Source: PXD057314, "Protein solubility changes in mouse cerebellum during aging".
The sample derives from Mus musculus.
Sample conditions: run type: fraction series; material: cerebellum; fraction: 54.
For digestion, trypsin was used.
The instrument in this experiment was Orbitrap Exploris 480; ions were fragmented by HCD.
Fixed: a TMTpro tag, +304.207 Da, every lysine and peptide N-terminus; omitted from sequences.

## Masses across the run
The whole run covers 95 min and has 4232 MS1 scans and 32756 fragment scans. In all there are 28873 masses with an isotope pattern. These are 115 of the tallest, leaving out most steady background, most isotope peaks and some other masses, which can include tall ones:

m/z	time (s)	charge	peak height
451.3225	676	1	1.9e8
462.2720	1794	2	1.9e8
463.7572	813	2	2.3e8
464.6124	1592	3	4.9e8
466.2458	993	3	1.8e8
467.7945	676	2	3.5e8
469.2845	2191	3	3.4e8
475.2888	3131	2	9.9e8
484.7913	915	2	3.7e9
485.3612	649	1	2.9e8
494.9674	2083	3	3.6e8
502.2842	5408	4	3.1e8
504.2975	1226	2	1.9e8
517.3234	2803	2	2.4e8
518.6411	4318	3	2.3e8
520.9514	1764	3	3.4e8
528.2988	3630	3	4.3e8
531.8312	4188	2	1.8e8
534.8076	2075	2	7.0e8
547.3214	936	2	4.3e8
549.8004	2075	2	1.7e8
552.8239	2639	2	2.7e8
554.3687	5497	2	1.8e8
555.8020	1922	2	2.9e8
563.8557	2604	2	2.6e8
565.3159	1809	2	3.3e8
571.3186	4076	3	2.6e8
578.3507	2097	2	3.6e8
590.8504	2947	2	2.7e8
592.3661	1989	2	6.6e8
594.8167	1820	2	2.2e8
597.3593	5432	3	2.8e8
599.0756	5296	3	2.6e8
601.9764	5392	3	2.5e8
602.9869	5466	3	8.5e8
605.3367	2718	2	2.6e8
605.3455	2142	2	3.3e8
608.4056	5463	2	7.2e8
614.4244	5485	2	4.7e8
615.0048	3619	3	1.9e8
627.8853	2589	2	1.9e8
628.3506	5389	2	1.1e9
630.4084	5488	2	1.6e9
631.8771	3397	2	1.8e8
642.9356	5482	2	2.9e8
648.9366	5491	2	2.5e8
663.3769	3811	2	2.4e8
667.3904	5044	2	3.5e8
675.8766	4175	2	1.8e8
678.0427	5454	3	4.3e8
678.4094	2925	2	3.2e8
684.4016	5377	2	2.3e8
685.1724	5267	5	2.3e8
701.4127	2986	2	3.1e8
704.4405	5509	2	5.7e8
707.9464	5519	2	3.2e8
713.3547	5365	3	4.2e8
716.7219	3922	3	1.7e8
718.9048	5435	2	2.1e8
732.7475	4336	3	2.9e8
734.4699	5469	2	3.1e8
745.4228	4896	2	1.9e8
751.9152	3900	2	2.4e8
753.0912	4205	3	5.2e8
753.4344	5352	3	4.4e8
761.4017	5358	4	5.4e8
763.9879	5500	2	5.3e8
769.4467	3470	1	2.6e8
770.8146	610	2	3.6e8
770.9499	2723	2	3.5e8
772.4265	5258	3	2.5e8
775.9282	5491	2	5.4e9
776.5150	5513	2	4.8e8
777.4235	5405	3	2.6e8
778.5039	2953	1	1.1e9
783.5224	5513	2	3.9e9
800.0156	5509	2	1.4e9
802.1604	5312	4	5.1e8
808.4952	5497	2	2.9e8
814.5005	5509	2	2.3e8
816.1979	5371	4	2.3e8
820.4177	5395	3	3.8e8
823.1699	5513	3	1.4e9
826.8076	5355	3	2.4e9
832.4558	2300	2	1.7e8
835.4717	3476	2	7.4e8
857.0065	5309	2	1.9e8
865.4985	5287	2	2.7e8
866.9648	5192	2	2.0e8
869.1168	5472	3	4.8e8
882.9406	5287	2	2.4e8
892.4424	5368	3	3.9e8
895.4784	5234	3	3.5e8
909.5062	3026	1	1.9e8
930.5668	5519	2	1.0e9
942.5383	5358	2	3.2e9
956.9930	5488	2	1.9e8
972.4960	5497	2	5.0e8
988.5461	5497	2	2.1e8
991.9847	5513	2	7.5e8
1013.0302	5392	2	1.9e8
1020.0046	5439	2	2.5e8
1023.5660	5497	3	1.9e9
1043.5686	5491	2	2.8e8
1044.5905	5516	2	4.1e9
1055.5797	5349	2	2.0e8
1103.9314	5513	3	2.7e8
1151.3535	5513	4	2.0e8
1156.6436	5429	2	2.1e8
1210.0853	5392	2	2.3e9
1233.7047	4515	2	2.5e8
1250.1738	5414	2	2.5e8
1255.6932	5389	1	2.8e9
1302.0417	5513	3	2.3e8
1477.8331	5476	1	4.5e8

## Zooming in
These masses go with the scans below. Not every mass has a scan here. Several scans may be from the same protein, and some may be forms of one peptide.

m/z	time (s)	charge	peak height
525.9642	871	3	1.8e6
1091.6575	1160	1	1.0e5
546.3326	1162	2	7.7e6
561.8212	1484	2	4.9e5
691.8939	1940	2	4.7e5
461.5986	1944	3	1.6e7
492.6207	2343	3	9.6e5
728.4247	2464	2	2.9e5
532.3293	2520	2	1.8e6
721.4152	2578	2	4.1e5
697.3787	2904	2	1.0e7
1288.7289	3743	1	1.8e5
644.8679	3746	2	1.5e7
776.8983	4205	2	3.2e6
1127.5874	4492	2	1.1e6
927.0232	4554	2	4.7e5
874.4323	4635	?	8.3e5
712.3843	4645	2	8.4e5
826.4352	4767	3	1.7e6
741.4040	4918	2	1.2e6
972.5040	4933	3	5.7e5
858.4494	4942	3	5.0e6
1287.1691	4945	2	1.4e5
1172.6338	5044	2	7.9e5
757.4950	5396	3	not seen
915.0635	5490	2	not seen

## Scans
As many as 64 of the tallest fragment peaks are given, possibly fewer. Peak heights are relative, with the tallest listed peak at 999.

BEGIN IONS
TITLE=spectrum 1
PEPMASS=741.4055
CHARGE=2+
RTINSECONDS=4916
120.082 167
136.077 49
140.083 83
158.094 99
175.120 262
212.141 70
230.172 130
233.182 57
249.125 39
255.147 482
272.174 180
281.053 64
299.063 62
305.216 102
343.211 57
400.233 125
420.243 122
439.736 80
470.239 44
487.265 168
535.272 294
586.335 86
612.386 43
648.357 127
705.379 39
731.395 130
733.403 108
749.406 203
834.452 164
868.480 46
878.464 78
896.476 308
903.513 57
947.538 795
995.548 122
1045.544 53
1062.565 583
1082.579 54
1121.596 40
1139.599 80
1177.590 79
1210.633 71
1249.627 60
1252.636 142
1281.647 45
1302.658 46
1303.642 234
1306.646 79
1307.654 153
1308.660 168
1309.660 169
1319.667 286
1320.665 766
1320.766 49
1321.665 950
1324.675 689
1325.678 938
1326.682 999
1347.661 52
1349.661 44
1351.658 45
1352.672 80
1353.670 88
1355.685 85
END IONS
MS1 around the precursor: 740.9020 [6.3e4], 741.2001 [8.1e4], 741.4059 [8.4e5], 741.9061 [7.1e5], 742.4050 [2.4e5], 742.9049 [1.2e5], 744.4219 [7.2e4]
Sequences that fit:
1. DDITFVSGAPR (prob. 99%)
Fragment ions: 120.082 (imm F); 158.094 (y1-17); 175.120 (y1); 249.125 (int(TF)); 255.147 (y2-17); 272.174 (y2); 305.216 (tag ion); 343.211 (y3); 400.233 (y4); 420.243 (b1); 470.239 (y5-17); 487.265 (y5); 535.272 (b2); 586.335 (y6); 648.357 (b3); 731.395 (b4-18); 733.403 (y7); 749.406 (b4); 834.452 (y8); 868.480 (a5); 878.464 (b5-18); 896.476 (b5); 947.538 (y9); 995.548 (b6); 1045.544 (y10-17); 1062.565 (y10); 1082.579 (b7); 1121.596 (b8-18); 1139.599 (b8); 1210.633 (b9)

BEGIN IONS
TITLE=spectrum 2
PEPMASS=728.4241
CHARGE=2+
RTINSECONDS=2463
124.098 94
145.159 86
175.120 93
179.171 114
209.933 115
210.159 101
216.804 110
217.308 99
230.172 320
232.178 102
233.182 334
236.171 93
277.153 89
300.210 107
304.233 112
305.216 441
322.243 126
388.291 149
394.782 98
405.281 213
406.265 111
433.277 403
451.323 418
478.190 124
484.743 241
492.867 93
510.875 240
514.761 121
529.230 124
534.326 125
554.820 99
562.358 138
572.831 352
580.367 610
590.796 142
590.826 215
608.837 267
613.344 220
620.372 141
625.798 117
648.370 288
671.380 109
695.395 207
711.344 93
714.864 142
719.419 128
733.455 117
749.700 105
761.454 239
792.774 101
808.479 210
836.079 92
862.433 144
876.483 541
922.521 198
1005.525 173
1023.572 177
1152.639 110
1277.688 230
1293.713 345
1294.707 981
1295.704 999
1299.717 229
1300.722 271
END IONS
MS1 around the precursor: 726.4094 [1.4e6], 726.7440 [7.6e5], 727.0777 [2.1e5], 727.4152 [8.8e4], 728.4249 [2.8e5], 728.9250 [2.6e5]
Sequences that fit:
1. QTNLDEK (prob. 99%)
Fragment ions: 305.216 (tag ion); 405.281 (a1); 433.277 (b1); 451.323 (y1); 534.326 (b2); 562.358 (y2-18); 580.367 (y2); 620.372 (a3); 648.370 (b3); 695.395 (y3); 719.419 (precursor-18(2+)); 733.455 (a4); 761.454 (b4); 808.479 (y4); 876.483 (b5); 922.521 (y5); 1005.525 (b6); 1023.572 (y6)

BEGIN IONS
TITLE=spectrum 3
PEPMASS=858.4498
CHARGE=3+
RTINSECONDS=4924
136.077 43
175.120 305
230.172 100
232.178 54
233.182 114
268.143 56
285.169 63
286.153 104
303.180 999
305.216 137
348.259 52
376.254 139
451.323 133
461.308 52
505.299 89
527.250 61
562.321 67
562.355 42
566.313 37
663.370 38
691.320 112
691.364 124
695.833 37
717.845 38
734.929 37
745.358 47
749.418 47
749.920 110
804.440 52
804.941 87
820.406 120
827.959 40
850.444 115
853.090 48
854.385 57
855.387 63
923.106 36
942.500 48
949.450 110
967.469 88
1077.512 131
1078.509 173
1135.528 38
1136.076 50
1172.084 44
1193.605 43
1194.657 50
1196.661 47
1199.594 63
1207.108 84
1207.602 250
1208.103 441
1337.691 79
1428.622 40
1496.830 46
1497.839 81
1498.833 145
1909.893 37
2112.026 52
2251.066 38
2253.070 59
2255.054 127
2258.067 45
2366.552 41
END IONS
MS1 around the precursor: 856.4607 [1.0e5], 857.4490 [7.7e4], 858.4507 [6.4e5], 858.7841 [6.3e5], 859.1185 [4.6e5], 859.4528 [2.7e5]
Sequences that fit:
1. AEGEEEQPKLYSWDQR (prob. 99%)
Fragment ions: 136.077 (imm Y); 175.120 (y1); 285.169 (y2-18); 286.153 (y2-17); 303.180 (y2); 305.216 (tag ion); 348.259 (a1); 376.254 (b1); 505.299 (b2); 562.321 (b3); 663.370 (a4); 691.320 (y5); 691.364 (b4); 804.440 (y10-17(2+)); 804.941 (y10-17(2+)+i); 820.406 (b5); 854.385 (y6); 855.387 (y6+i); 949.450 (b6); 967.469 (y7); 1077.512 (b7); 1078.509 (b7+i); 1136.076 (b14(2+)); 1496.830 (y9); 1497.839 (y9+i); 1498.833 (y9+2i)

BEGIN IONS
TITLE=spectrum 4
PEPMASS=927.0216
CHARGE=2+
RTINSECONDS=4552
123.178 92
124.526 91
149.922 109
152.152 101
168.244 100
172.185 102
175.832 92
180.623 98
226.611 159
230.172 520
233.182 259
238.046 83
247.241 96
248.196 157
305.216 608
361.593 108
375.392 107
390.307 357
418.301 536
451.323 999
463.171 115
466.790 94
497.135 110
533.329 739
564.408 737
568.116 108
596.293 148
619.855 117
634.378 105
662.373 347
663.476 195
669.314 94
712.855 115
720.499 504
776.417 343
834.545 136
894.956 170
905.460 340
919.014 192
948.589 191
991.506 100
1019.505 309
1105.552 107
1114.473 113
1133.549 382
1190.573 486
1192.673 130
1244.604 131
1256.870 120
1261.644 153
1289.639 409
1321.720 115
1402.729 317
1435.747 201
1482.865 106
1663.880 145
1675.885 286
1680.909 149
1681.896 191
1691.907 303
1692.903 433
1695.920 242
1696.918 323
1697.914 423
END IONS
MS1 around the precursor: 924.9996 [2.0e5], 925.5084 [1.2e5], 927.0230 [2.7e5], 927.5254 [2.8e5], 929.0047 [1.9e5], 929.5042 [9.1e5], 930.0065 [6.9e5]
Sequences that fit:
1. IDENENNGVLK (prob. 99%)
Fragment ions: 305.216 (tag ion); 390.307 (a1); 418.301 (b1); 451.323 (y1); 533.329 (b2); 564.408 (y2); 634.378 (a3); 662.373 (b3); 663.476 (y3); 720.499 (y4); 776.417 (b4); 834.545 (y5); 905.460 (b5); 948.589 (y6); 991.506 (a6); 1019.505 (b6); 1105.552 (a7); 1133.549 (b7); 1190.573 (b8); 1261.644 (a9); 1289.639 (b9); 1402.729 (b10); 1435.747 (y10)

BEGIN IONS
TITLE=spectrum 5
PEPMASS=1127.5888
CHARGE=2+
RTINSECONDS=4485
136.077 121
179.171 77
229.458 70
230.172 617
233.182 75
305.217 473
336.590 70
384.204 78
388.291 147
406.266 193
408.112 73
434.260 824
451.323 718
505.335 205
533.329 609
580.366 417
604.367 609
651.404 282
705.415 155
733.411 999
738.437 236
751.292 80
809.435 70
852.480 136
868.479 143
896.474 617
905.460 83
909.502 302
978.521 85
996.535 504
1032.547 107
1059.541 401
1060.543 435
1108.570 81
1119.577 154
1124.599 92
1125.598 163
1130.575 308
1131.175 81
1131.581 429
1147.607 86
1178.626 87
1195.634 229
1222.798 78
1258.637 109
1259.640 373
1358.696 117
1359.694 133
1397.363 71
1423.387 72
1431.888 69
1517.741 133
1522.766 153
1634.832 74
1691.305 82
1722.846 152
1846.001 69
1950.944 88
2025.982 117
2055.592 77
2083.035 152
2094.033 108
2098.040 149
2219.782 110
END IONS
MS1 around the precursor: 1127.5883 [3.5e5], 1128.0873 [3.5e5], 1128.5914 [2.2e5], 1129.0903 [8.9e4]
Sequences that fit:
1. EVAEYYAQSGNSAEK (prob. 99%)
Fragment ions: 136.077 (imm Y); 305.217 (tag ion); 406.266 (a1); 434.260 (b1); 451.323 (y1); 505.335 (a2); 533.329 (b2); 580.366 (y2); 604.367 (b3); 651.404 (y3); 705.415 (a4); 733.411 (b4); 738.437 (y4); 852.480 (y5); 868.479 (a5); 896.474 (b5); 909.502 (y6); 978.521 (y7-18); 996.535 (y7); 1059.541 (b6); 1060.543 (b6+i); 1124.599 (y8); 1130.575 (b7); 1131.581 (b7+i); 1195.634 (y9); 1258.637 (b8); 1358.696 (y10); 1359.694 (y10+i)

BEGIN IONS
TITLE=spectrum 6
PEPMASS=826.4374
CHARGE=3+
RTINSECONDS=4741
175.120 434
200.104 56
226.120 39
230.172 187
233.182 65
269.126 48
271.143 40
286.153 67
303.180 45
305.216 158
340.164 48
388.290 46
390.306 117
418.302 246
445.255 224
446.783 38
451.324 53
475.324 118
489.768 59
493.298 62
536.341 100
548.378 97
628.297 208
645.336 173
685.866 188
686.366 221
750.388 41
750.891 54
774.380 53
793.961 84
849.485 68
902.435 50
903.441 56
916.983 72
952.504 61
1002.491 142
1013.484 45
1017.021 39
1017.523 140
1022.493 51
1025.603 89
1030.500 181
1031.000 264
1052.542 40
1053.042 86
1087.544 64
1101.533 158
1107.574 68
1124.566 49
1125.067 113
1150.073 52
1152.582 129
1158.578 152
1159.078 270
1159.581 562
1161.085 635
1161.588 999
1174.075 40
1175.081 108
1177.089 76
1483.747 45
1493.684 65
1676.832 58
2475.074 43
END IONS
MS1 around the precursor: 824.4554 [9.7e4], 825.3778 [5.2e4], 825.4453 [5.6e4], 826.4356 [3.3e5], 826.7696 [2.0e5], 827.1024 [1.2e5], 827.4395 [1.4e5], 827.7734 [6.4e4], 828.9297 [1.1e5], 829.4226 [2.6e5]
Sequences that fit:
1. LGPYNEELRAQQEAEAAQR (prob. 99%)
Fragment ions: 175.120 (y1); 271.143 (int(AAQ)); 286.153 (y2-17); 303.180 (y2); 305.216 (tag ion); 390.306 (a1); 418.302 (b1); 445.255 (y4); 475.324 (b2); 645.336 (y6); 685.866 (y12(2+)); 686.366 (y12(2+)+i); 750.388 (y13(2+)); 750.891 (y13(2+)+i); 774.380 (y7); 849.485 (b5); 902.435 (y8); 903.441 (y8+i); 916.983 (b13(2+)); 952.504 (b14(2+)); 1017.021 (b15(2+)); 1030.500 (y9); 1052.542 (b16(2+)); 1053.042 (b16(2+)+i); 1101.533 (y10); 1107.574 (b7)

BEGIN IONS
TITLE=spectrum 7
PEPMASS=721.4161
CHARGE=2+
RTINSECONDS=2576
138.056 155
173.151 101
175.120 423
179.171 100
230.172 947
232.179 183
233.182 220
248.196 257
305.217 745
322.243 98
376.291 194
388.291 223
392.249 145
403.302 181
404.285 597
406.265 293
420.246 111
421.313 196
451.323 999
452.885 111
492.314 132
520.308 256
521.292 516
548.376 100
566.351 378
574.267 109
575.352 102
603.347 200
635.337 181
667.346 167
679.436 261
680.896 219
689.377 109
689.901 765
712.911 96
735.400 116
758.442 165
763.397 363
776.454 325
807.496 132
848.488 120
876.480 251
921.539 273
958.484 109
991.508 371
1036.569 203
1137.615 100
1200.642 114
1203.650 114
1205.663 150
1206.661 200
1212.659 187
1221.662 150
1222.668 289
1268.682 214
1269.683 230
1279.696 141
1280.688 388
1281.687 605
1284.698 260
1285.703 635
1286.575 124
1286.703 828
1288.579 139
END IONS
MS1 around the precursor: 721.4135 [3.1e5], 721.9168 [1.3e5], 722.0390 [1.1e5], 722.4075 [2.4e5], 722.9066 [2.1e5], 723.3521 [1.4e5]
Sequences that fit:
1. TDNQLDK (prob. 99%)
Fragment ions: 305.217 (tag ion); 406.265 (b1); 451.323 (y1); 521.292 (b2); 566.351 (y2); 635.337 (b3); 679.436 (y3); 735.400 (a4); 763.397 (b4); 807.496 (y4); 848.488 (a5); 876.480 (b5); 921.539 (y5); 991.508 (b6); 1036.569 (y6)

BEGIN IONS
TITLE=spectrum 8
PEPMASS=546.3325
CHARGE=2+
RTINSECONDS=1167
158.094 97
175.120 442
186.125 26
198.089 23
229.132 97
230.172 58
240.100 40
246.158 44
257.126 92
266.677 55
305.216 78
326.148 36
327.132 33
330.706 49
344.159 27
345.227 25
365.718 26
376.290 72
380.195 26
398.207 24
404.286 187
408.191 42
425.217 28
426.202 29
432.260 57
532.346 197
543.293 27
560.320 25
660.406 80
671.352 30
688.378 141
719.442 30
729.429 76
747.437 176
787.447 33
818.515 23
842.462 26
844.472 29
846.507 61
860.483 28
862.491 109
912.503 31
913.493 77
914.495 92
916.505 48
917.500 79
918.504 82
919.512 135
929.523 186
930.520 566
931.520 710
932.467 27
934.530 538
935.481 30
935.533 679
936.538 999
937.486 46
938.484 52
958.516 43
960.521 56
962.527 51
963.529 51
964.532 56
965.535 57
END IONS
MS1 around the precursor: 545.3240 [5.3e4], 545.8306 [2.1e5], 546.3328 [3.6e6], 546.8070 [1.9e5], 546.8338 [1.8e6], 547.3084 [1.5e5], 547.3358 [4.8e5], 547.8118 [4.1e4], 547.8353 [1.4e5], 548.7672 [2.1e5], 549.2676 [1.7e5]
Sequences that fit:
1. VQQSVAR (prob. 99%)
Fragment ions: 158.094 (y1-17); 175.120 (y1); 229.132 (y2-17); 246.158 (y2); 305.216 (tag ion); 326.148 (int(QQS-18)); 344.159 (int(QQS)); 345.227 (y3); 376.290 (a1); 404.286 (b1); 432.260 (y4); 532.346 (b2); 543.293 (y5-17); 560.320 (y5); 660.406 (b3); 671.352 (y6-17); 688.378 (y6); 719.442 (a4); 729.429 (b4-18); 747.437 (b4); 818.515 (a5); 846.507 (b5)

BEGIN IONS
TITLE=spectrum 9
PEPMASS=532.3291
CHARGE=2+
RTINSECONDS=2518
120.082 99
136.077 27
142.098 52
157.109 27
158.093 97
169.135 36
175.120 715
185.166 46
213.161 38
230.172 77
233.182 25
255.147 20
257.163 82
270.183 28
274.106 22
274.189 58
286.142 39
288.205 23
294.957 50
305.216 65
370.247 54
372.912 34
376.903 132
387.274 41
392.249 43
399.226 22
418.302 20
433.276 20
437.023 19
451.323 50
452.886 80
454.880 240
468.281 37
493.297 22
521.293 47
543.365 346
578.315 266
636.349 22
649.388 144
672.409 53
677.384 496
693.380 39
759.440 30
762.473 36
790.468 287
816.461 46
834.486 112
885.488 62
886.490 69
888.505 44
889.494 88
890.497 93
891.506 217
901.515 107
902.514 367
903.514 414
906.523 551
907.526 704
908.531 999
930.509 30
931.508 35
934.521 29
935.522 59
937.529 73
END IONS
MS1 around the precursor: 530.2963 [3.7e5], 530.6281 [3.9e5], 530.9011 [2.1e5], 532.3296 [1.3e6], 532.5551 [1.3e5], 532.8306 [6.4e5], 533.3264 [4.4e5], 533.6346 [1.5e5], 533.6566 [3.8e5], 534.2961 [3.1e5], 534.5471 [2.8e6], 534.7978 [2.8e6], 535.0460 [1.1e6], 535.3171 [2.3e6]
Sequences that fit:
1. SEGVLVR (prob. 99%)
Fragment ions: 157.109 (y1-18); 158.093 (y1-17); 175.120 (y1); 257.163 (y2-17); 270.183 (int(GVL)); 274.189 (y2); 286.142 (int(EGV)); 305.216 (tag ion); 370.247 (y3-17); 387.274 (y3); 392.249 (b1); 399.226 (int(EGVL)); 493.297 (a2); 521.293 (b2); 543.365 (y5); 578.315 (b3); 649.388 (a4); 672.409 (y6); 677.384 (b4); 762.473 (a5); 790.468 (b5)

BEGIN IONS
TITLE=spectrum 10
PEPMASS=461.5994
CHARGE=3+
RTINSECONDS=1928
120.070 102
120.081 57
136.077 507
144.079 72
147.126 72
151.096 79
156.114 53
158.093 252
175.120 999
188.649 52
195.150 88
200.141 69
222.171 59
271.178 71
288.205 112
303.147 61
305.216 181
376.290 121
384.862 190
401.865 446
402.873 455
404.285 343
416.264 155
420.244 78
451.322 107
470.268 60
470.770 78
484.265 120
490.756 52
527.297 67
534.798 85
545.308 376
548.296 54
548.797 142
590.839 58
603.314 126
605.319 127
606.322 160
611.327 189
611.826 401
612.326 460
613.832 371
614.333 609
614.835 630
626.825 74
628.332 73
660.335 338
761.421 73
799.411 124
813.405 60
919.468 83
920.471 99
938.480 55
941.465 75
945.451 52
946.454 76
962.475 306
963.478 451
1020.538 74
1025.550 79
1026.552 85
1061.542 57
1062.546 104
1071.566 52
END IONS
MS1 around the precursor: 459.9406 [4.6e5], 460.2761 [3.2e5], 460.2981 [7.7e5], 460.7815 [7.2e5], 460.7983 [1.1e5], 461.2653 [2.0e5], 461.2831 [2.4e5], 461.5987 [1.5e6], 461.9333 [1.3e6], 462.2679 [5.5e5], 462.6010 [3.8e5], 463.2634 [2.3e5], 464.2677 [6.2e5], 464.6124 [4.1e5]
Sequences that fit:
1. VYRDEQLR (prob. 99%)
Fragment ions: 136.077 (imm Y); 158.093 (y1-17); 175.120 (y1); 271.178 (y2-17); 288.205 (y2); 305.216 (tag ion); 376.290 (a1); 404.285 (b1); 416.264 (y3); 484.265 (b5(2+)); 527.297 (y4-18); 545.308 (y4); 548.296 (b6(2+)); 660.335 (y5); 799.411 (y6-17); 962.475 (y7-17)

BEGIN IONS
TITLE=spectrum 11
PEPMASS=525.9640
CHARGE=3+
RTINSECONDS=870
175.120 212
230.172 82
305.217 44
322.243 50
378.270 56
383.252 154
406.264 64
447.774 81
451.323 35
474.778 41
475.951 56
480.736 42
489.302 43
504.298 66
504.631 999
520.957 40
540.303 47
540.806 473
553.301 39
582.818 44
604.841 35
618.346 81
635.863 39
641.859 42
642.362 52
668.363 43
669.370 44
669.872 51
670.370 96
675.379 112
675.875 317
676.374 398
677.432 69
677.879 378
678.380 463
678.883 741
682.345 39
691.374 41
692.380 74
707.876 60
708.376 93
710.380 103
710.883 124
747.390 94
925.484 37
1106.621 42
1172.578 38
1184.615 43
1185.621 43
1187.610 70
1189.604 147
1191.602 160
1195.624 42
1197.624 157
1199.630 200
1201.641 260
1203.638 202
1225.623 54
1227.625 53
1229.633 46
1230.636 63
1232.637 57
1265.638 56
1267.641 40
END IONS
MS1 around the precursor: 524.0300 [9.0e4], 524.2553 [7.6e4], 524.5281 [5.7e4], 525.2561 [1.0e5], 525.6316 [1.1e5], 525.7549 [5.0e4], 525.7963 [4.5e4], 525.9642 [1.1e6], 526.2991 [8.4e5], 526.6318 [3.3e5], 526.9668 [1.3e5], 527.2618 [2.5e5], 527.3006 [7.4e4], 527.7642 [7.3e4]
Sequences that fit:
1. TM(+15.99)EEASKR (prob. 90%)
Fragment ions: 175.120 (y1); 305.217 (tag ion); 378.270 (a1); 383.252 (y4(2+)); 406.264 (b1); 447.774 (y5(2+)); 489.302 (b2-64); 504.631 (precursor-64(3+)); 553.301 (b2); 618.346 (b3-64); 677.432 (y3-17); 682.345 (b3); 692.380 (b7-18(2+)); 747.390 (b4-64); 1106.621 (y7-64)

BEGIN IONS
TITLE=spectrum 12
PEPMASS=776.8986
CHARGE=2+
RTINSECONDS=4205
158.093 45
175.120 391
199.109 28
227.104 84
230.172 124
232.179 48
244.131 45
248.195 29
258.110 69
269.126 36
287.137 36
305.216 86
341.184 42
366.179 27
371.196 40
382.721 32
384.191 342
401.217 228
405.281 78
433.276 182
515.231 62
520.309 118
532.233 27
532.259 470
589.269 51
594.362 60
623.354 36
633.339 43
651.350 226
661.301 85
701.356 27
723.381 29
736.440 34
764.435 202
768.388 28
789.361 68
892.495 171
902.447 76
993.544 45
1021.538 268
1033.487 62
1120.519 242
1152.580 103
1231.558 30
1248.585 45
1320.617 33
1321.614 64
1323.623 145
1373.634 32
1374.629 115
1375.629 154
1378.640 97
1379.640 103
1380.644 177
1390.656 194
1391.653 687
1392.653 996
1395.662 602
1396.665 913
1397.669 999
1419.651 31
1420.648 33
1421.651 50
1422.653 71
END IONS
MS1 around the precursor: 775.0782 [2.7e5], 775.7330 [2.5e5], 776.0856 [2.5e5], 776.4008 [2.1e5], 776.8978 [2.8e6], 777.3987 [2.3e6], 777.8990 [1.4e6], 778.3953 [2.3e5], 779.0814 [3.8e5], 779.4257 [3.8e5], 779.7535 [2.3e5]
Sequences that fit:
1. QSMLQEMPER (prob. 99%)
Fragment ions: 158.093 (y1-17); 175.120 (y1); 287.137 (y2-17); 305.216 (tag ion); 371.196 (int(LQE)); 384.191 (y3-17); 401.217 (y3); 405.281 (a1); 433.276 (b1); 515.231 (y4-17); 520.309 (b2); 532.259 (y4); 623.354 (a3); 633.339 (b3-18); 651.350 (b3); 661.301 (y5); 736.440 (a4); 764.435 (b4); 768.388 (precursor-17(2+)); 789.361 (y6); 892.495 (b5); 902.447 (y7); 993.544 (a6); 1021.538 (b6); 1033.487 (y8); 1120.519 (y9); 1152.580 (b7)

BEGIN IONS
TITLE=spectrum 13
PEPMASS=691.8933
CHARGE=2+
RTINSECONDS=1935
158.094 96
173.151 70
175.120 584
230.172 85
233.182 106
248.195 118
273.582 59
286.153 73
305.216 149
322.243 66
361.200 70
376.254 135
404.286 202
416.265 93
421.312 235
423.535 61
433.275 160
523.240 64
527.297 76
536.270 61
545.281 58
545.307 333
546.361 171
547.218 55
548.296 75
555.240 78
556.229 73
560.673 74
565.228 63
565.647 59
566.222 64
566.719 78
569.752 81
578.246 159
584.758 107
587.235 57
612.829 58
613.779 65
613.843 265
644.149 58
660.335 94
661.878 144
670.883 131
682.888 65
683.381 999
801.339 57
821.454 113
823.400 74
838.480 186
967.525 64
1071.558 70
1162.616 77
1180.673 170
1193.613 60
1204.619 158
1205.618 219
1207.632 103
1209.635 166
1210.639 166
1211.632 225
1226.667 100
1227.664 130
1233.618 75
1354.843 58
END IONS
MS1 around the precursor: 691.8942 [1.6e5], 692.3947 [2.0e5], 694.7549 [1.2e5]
Same neutral mass as scan 10, at another charge and at about the same time. The peaks in common include scan 10's b1, b6(2+), y1, y3, y4 and y5.
Sequences that fit:
1. VYRDEQLR (prob. 99%)
Fragment ions: 158.094 (y1-17); 175.120 (y1); 305.216 (tag ion); 404.286 (b1); 416.265 (y3); 527.297 (y4-18); 545.307 (y4); 548.296 (b6(2+)); 660.335 (y5); 682.888 (precursor-18(2+)); 683.381 (precursor-17(2+)); 821.454 (b4-17); 838.480 (b4); 967.525 (b5)

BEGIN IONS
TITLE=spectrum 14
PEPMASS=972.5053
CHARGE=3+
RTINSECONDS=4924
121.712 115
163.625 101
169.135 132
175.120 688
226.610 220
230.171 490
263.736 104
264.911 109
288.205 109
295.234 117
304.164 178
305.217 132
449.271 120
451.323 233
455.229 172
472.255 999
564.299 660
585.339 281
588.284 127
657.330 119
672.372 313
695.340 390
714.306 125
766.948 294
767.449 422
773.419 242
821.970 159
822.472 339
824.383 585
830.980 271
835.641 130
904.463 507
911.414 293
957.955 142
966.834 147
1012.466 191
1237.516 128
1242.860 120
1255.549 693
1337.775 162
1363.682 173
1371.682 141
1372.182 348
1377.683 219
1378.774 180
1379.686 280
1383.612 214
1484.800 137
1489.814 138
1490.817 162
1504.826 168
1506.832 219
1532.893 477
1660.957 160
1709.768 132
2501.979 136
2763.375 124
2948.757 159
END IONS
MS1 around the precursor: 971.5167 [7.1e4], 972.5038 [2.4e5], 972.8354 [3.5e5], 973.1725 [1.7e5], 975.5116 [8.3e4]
Sequences that fit:
1. GSDMESTQDQPVKMTSLPAER (prob. 99%)
Fragment ions: 175.120 (y1); 304.164 (y2); 305.217 (tag ion); 449.271 (b2); 455.229 (y4-17); 472.255 (y4); 564.299 (b3); 585.339 (y5); 672.372 (y6); 695.340 (b4); 766.948 (y11(2+)); 767.449 (y11(2+)+i); 773.419 (y7); 821.970 (y12-18(2+)); 822.472 (y12-17(2+)); 824.383 (b5); 830.980 (y12(2+)); 904.463 (y8); 911.414 (b6); 966.834 (precursor-17(3+)); 1012.466 (b7); 1255.549 (b9); 1383.612 (b10); 1532.893 (y11); 1660.957 (y12)

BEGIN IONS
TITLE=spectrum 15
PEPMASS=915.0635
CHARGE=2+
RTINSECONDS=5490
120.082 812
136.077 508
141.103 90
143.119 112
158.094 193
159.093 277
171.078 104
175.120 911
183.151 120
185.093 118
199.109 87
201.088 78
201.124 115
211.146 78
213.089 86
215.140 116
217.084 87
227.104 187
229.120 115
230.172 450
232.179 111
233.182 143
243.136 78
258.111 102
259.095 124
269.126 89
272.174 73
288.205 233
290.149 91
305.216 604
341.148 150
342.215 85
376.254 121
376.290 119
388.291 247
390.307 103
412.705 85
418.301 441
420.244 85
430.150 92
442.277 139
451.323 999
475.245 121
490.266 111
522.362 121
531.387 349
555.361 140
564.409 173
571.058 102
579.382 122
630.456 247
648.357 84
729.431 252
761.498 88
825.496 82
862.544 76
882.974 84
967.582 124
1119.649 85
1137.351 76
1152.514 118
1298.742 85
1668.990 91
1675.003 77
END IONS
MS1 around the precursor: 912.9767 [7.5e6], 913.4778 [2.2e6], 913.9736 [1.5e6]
Sequences that fit:
1. LLVMTSTSLQK (prob. 99%)
Fragment ions: 305.216 (tag ion); 390.307 (a1); 418.301 (b1); 451.323 (y1); 531.387 (b2); 579.382 (y2); 630.456 (b3); 761.498 (b4); 862.544 (b5); 967.582 (y6); 1119.649 (b8-18); 1298.742 (y9)

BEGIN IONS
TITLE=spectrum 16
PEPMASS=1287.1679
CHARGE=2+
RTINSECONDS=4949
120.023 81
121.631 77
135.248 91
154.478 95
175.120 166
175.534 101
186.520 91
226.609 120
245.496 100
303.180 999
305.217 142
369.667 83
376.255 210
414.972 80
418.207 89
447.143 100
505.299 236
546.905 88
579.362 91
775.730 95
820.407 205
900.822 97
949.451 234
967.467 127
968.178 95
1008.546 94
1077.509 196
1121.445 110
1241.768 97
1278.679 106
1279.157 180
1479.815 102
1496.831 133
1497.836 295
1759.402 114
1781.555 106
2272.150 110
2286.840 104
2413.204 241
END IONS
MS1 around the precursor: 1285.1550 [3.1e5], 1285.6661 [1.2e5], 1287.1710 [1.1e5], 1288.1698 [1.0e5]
The same neutral mass as scan 3, in a different charge state and at about the same time. Shared peaks include scan 3's b2, b5, b6, b7, y1, y2, y7 and y9.
Sequences that fit:
1. AEGEEEQPKLYSWDQR (prob. 99%)
Fragment ions: 175.120 (y1); 303.180 (y2); 305.217 (tag ion); 376.255 (b1); 418.207 (y3); 505.299 (b2); 820.407 (b5); 949.451 (b6); 967.467 (y7); 1077.509 (b7); 1479.815 (y9-17); 1496.831 (y9)

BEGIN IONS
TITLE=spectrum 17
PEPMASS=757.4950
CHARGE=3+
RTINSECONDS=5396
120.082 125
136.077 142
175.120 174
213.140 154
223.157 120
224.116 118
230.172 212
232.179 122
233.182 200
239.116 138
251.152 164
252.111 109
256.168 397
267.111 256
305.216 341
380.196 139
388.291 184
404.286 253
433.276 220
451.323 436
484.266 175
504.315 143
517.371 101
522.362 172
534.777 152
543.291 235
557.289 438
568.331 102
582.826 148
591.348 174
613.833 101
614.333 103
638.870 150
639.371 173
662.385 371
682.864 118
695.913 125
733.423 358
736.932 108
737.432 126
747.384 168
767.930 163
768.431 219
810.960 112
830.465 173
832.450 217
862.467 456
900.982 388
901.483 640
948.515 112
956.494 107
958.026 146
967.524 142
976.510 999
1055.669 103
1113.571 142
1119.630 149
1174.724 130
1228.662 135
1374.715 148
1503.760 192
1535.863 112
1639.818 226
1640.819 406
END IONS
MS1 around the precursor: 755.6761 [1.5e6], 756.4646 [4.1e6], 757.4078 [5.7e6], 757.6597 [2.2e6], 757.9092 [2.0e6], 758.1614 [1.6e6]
Sequences that fit:
1. VIFKPTVVQQAK (prob. 90%)
Fragment ions: 120.082 (imm F); 305.216 (tag ion); 404.286 (b1); 451.323 (y1); 517.371 (b2); 522.362 (y2); 1174.724 (y8)

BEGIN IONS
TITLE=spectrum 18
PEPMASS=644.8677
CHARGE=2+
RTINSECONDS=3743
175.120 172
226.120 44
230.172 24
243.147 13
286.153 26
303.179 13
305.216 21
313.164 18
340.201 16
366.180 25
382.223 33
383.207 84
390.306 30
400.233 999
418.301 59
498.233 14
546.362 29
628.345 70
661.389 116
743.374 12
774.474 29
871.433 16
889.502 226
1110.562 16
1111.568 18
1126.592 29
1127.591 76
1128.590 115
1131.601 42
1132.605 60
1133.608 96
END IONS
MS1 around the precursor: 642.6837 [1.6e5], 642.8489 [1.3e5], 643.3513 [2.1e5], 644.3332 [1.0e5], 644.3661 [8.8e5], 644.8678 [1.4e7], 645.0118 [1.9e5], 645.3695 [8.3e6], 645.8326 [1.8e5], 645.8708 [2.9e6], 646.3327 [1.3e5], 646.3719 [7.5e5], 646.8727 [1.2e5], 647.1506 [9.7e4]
Sequences that fit:
1. LQDIDPQR (prob. 99%)
Fragment ions: 175.120 (y1); 226.120 (int(PQ)); 286.153 (y2-17); 303.179 (y2); 305.216 (tag ion); 382.223 (y3-18); 383.207 (y3-17); 390.306 (a1); 400.233 (y3); 418.301 (b1); 498.233 (y4-17); 546.362 (b2); 628.345 (y5); 661.389 (b3); 743.374 (y6); 774.474 (b4); 871.433 (y7); 889.502 (b5)

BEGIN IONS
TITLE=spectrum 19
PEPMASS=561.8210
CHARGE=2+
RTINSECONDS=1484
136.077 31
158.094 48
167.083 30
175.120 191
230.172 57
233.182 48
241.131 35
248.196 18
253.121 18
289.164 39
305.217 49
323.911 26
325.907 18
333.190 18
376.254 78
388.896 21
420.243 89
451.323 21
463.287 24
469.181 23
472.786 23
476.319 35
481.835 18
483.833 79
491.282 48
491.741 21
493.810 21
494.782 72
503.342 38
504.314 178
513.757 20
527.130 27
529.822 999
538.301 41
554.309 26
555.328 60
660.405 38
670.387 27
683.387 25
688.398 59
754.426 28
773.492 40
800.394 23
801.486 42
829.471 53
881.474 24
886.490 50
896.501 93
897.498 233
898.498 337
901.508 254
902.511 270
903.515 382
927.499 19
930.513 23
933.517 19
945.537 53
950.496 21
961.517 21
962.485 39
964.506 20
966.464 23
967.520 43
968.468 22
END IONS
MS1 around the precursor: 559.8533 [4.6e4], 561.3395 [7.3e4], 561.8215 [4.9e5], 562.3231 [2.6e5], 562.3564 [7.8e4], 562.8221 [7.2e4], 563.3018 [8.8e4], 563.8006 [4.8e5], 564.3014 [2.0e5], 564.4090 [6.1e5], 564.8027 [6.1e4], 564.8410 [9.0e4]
Sequences that fit:
1. AQPSLM(+15.99)R (prob. 90%)
Fragment ions: 158.094 (y1-17); 175.120 (y1); 305.217 (tag ion); 376.254 (b1); 476.319 (a2); 504.314 (b2); 529.822 (precursor-64(2+)); 555.328 (y5-64); 660.405 (a4); 670.387 (b4-18); 683.387 (y6-64); 688.398 (b4); 773.492 (a5); 801.486 (b5); 930.513 (b6-18)

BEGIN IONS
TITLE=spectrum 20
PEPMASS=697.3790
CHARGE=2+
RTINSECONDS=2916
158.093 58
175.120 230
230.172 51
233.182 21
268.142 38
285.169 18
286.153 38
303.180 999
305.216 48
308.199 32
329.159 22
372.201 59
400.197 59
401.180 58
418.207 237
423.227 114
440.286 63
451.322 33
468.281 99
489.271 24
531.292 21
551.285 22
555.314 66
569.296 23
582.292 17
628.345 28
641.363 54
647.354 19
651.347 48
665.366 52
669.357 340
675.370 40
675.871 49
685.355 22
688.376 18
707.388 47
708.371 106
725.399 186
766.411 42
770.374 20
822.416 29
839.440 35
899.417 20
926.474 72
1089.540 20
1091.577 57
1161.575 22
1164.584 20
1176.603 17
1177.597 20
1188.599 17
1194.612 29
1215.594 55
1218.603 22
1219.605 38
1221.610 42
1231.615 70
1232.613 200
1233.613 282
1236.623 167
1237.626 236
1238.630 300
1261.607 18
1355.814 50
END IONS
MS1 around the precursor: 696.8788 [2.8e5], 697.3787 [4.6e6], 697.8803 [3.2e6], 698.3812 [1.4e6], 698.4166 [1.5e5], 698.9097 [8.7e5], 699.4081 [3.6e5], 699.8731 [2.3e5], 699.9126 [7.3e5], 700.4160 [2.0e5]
Sequences that fit:
1. EHGNPSRHR (prob. 90%)
Fragment ions: 158.093 (y1-17); 175.120 (y1); 305.216 (tag ion); 468.281 (y3); 555.314 (y4); 628.345 (b3); 688.376 (precursor-18(2+)); 766.411 (y6); 822.416 (b5-17); 839.440 (b5); 926.474 (b6)

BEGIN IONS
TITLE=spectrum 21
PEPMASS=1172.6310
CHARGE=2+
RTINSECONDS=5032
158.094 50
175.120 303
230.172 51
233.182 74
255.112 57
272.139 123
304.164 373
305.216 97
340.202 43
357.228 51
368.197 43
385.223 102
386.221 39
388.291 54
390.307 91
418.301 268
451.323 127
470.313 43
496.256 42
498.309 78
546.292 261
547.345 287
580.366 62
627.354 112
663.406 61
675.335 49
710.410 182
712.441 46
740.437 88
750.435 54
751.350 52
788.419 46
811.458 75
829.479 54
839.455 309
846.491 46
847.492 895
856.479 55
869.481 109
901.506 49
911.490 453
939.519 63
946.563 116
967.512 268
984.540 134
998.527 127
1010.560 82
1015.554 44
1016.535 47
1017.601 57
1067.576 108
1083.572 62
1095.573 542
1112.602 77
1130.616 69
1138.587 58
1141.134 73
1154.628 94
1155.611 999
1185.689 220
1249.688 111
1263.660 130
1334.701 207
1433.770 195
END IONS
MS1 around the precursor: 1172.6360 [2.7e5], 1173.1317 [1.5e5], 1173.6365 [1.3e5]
Sequences that fit:
1. IEYEQQPAAVPSM(+15.99)EK (prob. 99%)
Fragment ions: 305.216 (tag ion); 368.197 (int(QPAA)); 390.307 (a1); 418.301 (b1); 451.323 (y1); 547.345 (b2); 580.366 (y2); 663.406 (y3-64); 710.410 (b3); 750.435 (y4-64); 811.458 (a4); 839.455 (b4); 847.492 (y5-64); 911.490 (y5); 939.519 (a5); 946.563 (y6-64); 967.512 (b5); 1010.560 (y6); 1017.601 (y7-64); 1067.576 (a6); 1095.573 (b6); 1185.689 (y9-64); 1249.688 (y9); 1263.660 (b8); 1334.701 (b9); 1433.770 (b10)

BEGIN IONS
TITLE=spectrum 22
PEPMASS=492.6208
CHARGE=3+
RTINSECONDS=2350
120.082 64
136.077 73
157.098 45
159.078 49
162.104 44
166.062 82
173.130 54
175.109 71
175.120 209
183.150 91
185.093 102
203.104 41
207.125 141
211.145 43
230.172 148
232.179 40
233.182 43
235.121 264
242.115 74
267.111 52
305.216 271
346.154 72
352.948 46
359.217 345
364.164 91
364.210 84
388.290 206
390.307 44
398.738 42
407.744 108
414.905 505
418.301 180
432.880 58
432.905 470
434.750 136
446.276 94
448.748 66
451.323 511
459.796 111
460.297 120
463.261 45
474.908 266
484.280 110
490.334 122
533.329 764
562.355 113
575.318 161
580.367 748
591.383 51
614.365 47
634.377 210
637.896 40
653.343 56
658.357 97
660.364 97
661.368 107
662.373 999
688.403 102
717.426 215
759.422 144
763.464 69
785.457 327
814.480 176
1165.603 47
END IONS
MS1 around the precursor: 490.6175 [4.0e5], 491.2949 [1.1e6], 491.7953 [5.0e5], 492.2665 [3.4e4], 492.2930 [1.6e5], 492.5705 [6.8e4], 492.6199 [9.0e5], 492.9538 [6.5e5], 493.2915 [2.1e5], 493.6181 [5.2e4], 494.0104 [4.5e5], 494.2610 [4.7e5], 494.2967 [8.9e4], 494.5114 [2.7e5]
Sequences that fit:
1. LDEPHEK (prob. 99%)
Fragment ions: 207.125 (int(PH-28)); 235.121 (int(PH)); 267.111 (int(HE)); 305.216 (tag ion); 346.154 (int(EPH-18)); 359.217 (y3(2+)); 364.164 (int(EPH)); 390.307 (a1); 398.738 (y4-18(2+)); 407.744 (y4(2+)); 418.301 (b1); 448.748 (b5(2+)); 451.323 (y1); 463.261 (y5-18(2+)); 533.329 (b2); 562.355 (y2-18); 580.367 (y2); 634.377 (a3); 662.373 (b3); 717.426 (y3); 759.422 (b4); 814.480 (y4)

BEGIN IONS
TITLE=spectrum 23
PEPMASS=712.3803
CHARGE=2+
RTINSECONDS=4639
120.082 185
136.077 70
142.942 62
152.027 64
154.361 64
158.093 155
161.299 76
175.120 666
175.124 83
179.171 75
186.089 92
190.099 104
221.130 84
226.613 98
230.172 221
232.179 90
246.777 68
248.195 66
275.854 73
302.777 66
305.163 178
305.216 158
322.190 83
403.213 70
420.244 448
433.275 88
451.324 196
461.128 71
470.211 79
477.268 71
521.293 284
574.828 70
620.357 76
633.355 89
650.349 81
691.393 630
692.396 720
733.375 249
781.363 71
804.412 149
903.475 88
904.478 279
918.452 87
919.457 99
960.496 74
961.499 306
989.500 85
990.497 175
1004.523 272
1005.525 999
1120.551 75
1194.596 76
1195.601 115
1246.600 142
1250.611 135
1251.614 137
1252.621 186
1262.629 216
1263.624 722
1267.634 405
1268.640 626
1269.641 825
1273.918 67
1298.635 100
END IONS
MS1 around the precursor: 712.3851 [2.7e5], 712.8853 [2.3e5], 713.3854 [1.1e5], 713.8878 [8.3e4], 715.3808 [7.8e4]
Sequences that fit:
1. DTPDANAIFR (prob. 90%)
Fragment ions: 120.082 (imm F); 158.093 (y1-17); 175.120 (y1); 305.163 (y2-17); 305.216 (tag ion); 322.190 (y2); 420.244 (b1); 521.293 (b2); 620.357 (y5); 691.393 (y6); 733.375 (b4); 804.412 (b5); 903.475 (y8); 918.452 (b6); 919.457 (b6+i); 961.499 (a7); 989.500 (b7); 1004.523 (y9)

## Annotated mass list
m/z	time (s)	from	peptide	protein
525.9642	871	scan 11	TM(+15.99)EEASKR	Nmt1
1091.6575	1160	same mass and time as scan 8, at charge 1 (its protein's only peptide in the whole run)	VQQSVAR	Plpbp (rests on one peptide)
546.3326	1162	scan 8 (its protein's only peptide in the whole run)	VQQSVAR	Plpbp (rests on one peptide)
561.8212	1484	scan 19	AQPSLM(+15.99)R	Hip1r
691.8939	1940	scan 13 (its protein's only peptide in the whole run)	VYRDEQLR	Dnajb14 (rests on one peptide)
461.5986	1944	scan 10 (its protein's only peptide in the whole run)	VYRDEQLR	Dnajb14 (rests on one peptide)
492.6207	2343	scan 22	LDEPHEK	Rasa2
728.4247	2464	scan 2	QTNLDEK	Shank1
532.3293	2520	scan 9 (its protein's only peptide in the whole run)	SEGVLVR	Hectd4 (rests on one peptide)
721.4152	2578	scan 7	TDNQLDK	Hip1r
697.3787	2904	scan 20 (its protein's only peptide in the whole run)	EHGNPSRHR	Apol6 (rests on one peptide)
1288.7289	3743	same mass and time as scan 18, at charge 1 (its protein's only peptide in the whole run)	LQDIDPQR	Lgi3 (rests on one peptide)
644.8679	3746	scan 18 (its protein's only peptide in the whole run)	LQDIDPQR	Lgi3 (rests on one peptide)
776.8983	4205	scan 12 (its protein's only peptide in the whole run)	QSMLQEMPER	Uqcc3 (rests on one peptide)
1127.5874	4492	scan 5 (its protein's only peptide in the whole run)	EVAEYYAQSGNSAEK	Acad11 (rests on one peptide)
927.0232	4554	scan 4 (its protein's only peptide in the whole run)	IDENENNGVLK	Dcaf8 (rests on one peptide)
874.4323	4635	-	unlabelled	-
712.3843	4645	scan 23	DTPDANAIFR	Rasa2
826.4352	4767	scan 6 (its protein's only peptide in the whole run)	LGPYNEELRAQQEAEAAQR	Tbcb (rests on one peptide)
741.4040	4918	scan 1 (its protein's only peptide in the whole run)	DDITFVSGAPR	Itga6 (rests on one peptide)
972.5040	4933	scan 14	GSDMESTQDQPVKMTSLPAER	Nmt1
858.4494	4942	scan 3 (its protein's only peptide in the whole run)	AEGEEEQPKLYSWDQR	Rp2 (rests on one peptide)
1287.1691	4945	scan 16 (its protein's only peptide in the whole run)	AEGEEEQPKLYSWDQR	Rp2 (rests on one peptide)
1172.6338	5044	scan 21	IEYEQQPAAVPSM(+15.99)EK	Shank1
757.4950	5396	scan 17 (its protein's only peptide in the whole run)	VIFKPTVVQQAK	Itih5 (rests on one peptide)
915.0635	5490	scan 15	LLVMTSTSLQK	Hip1r

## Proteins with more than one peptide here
- Scans 2 and 21: 2 peptides of SH3 and multiple ankyrin repeat domains protein 1 (Shank1, D3YZU1). These scans cover residues 163-169 and 804-818 of its 2167 residues.
- Scans 7, 15 and 19: 3 peptides of Huntingtin-interacting protein 1-related protein (Hip1r, Q9JKY5). These scans cover residues 748-754, 836-846 and 1050-1056 of its 1068 residues.
- Scans 11 and 14: 2 peptides of Glycylpeptide N-tetradecanoyltransferase 1 (Nmt1, O70310). These scans cover residues 68-88 and 108-115 of its 496 residues.
- Scans 22 and 23: 2 peptides of Ras GTPase-activating protein 2 (Rasa2, P58069). These scans cover residues 387-396 and 818-824 of its 847 residues.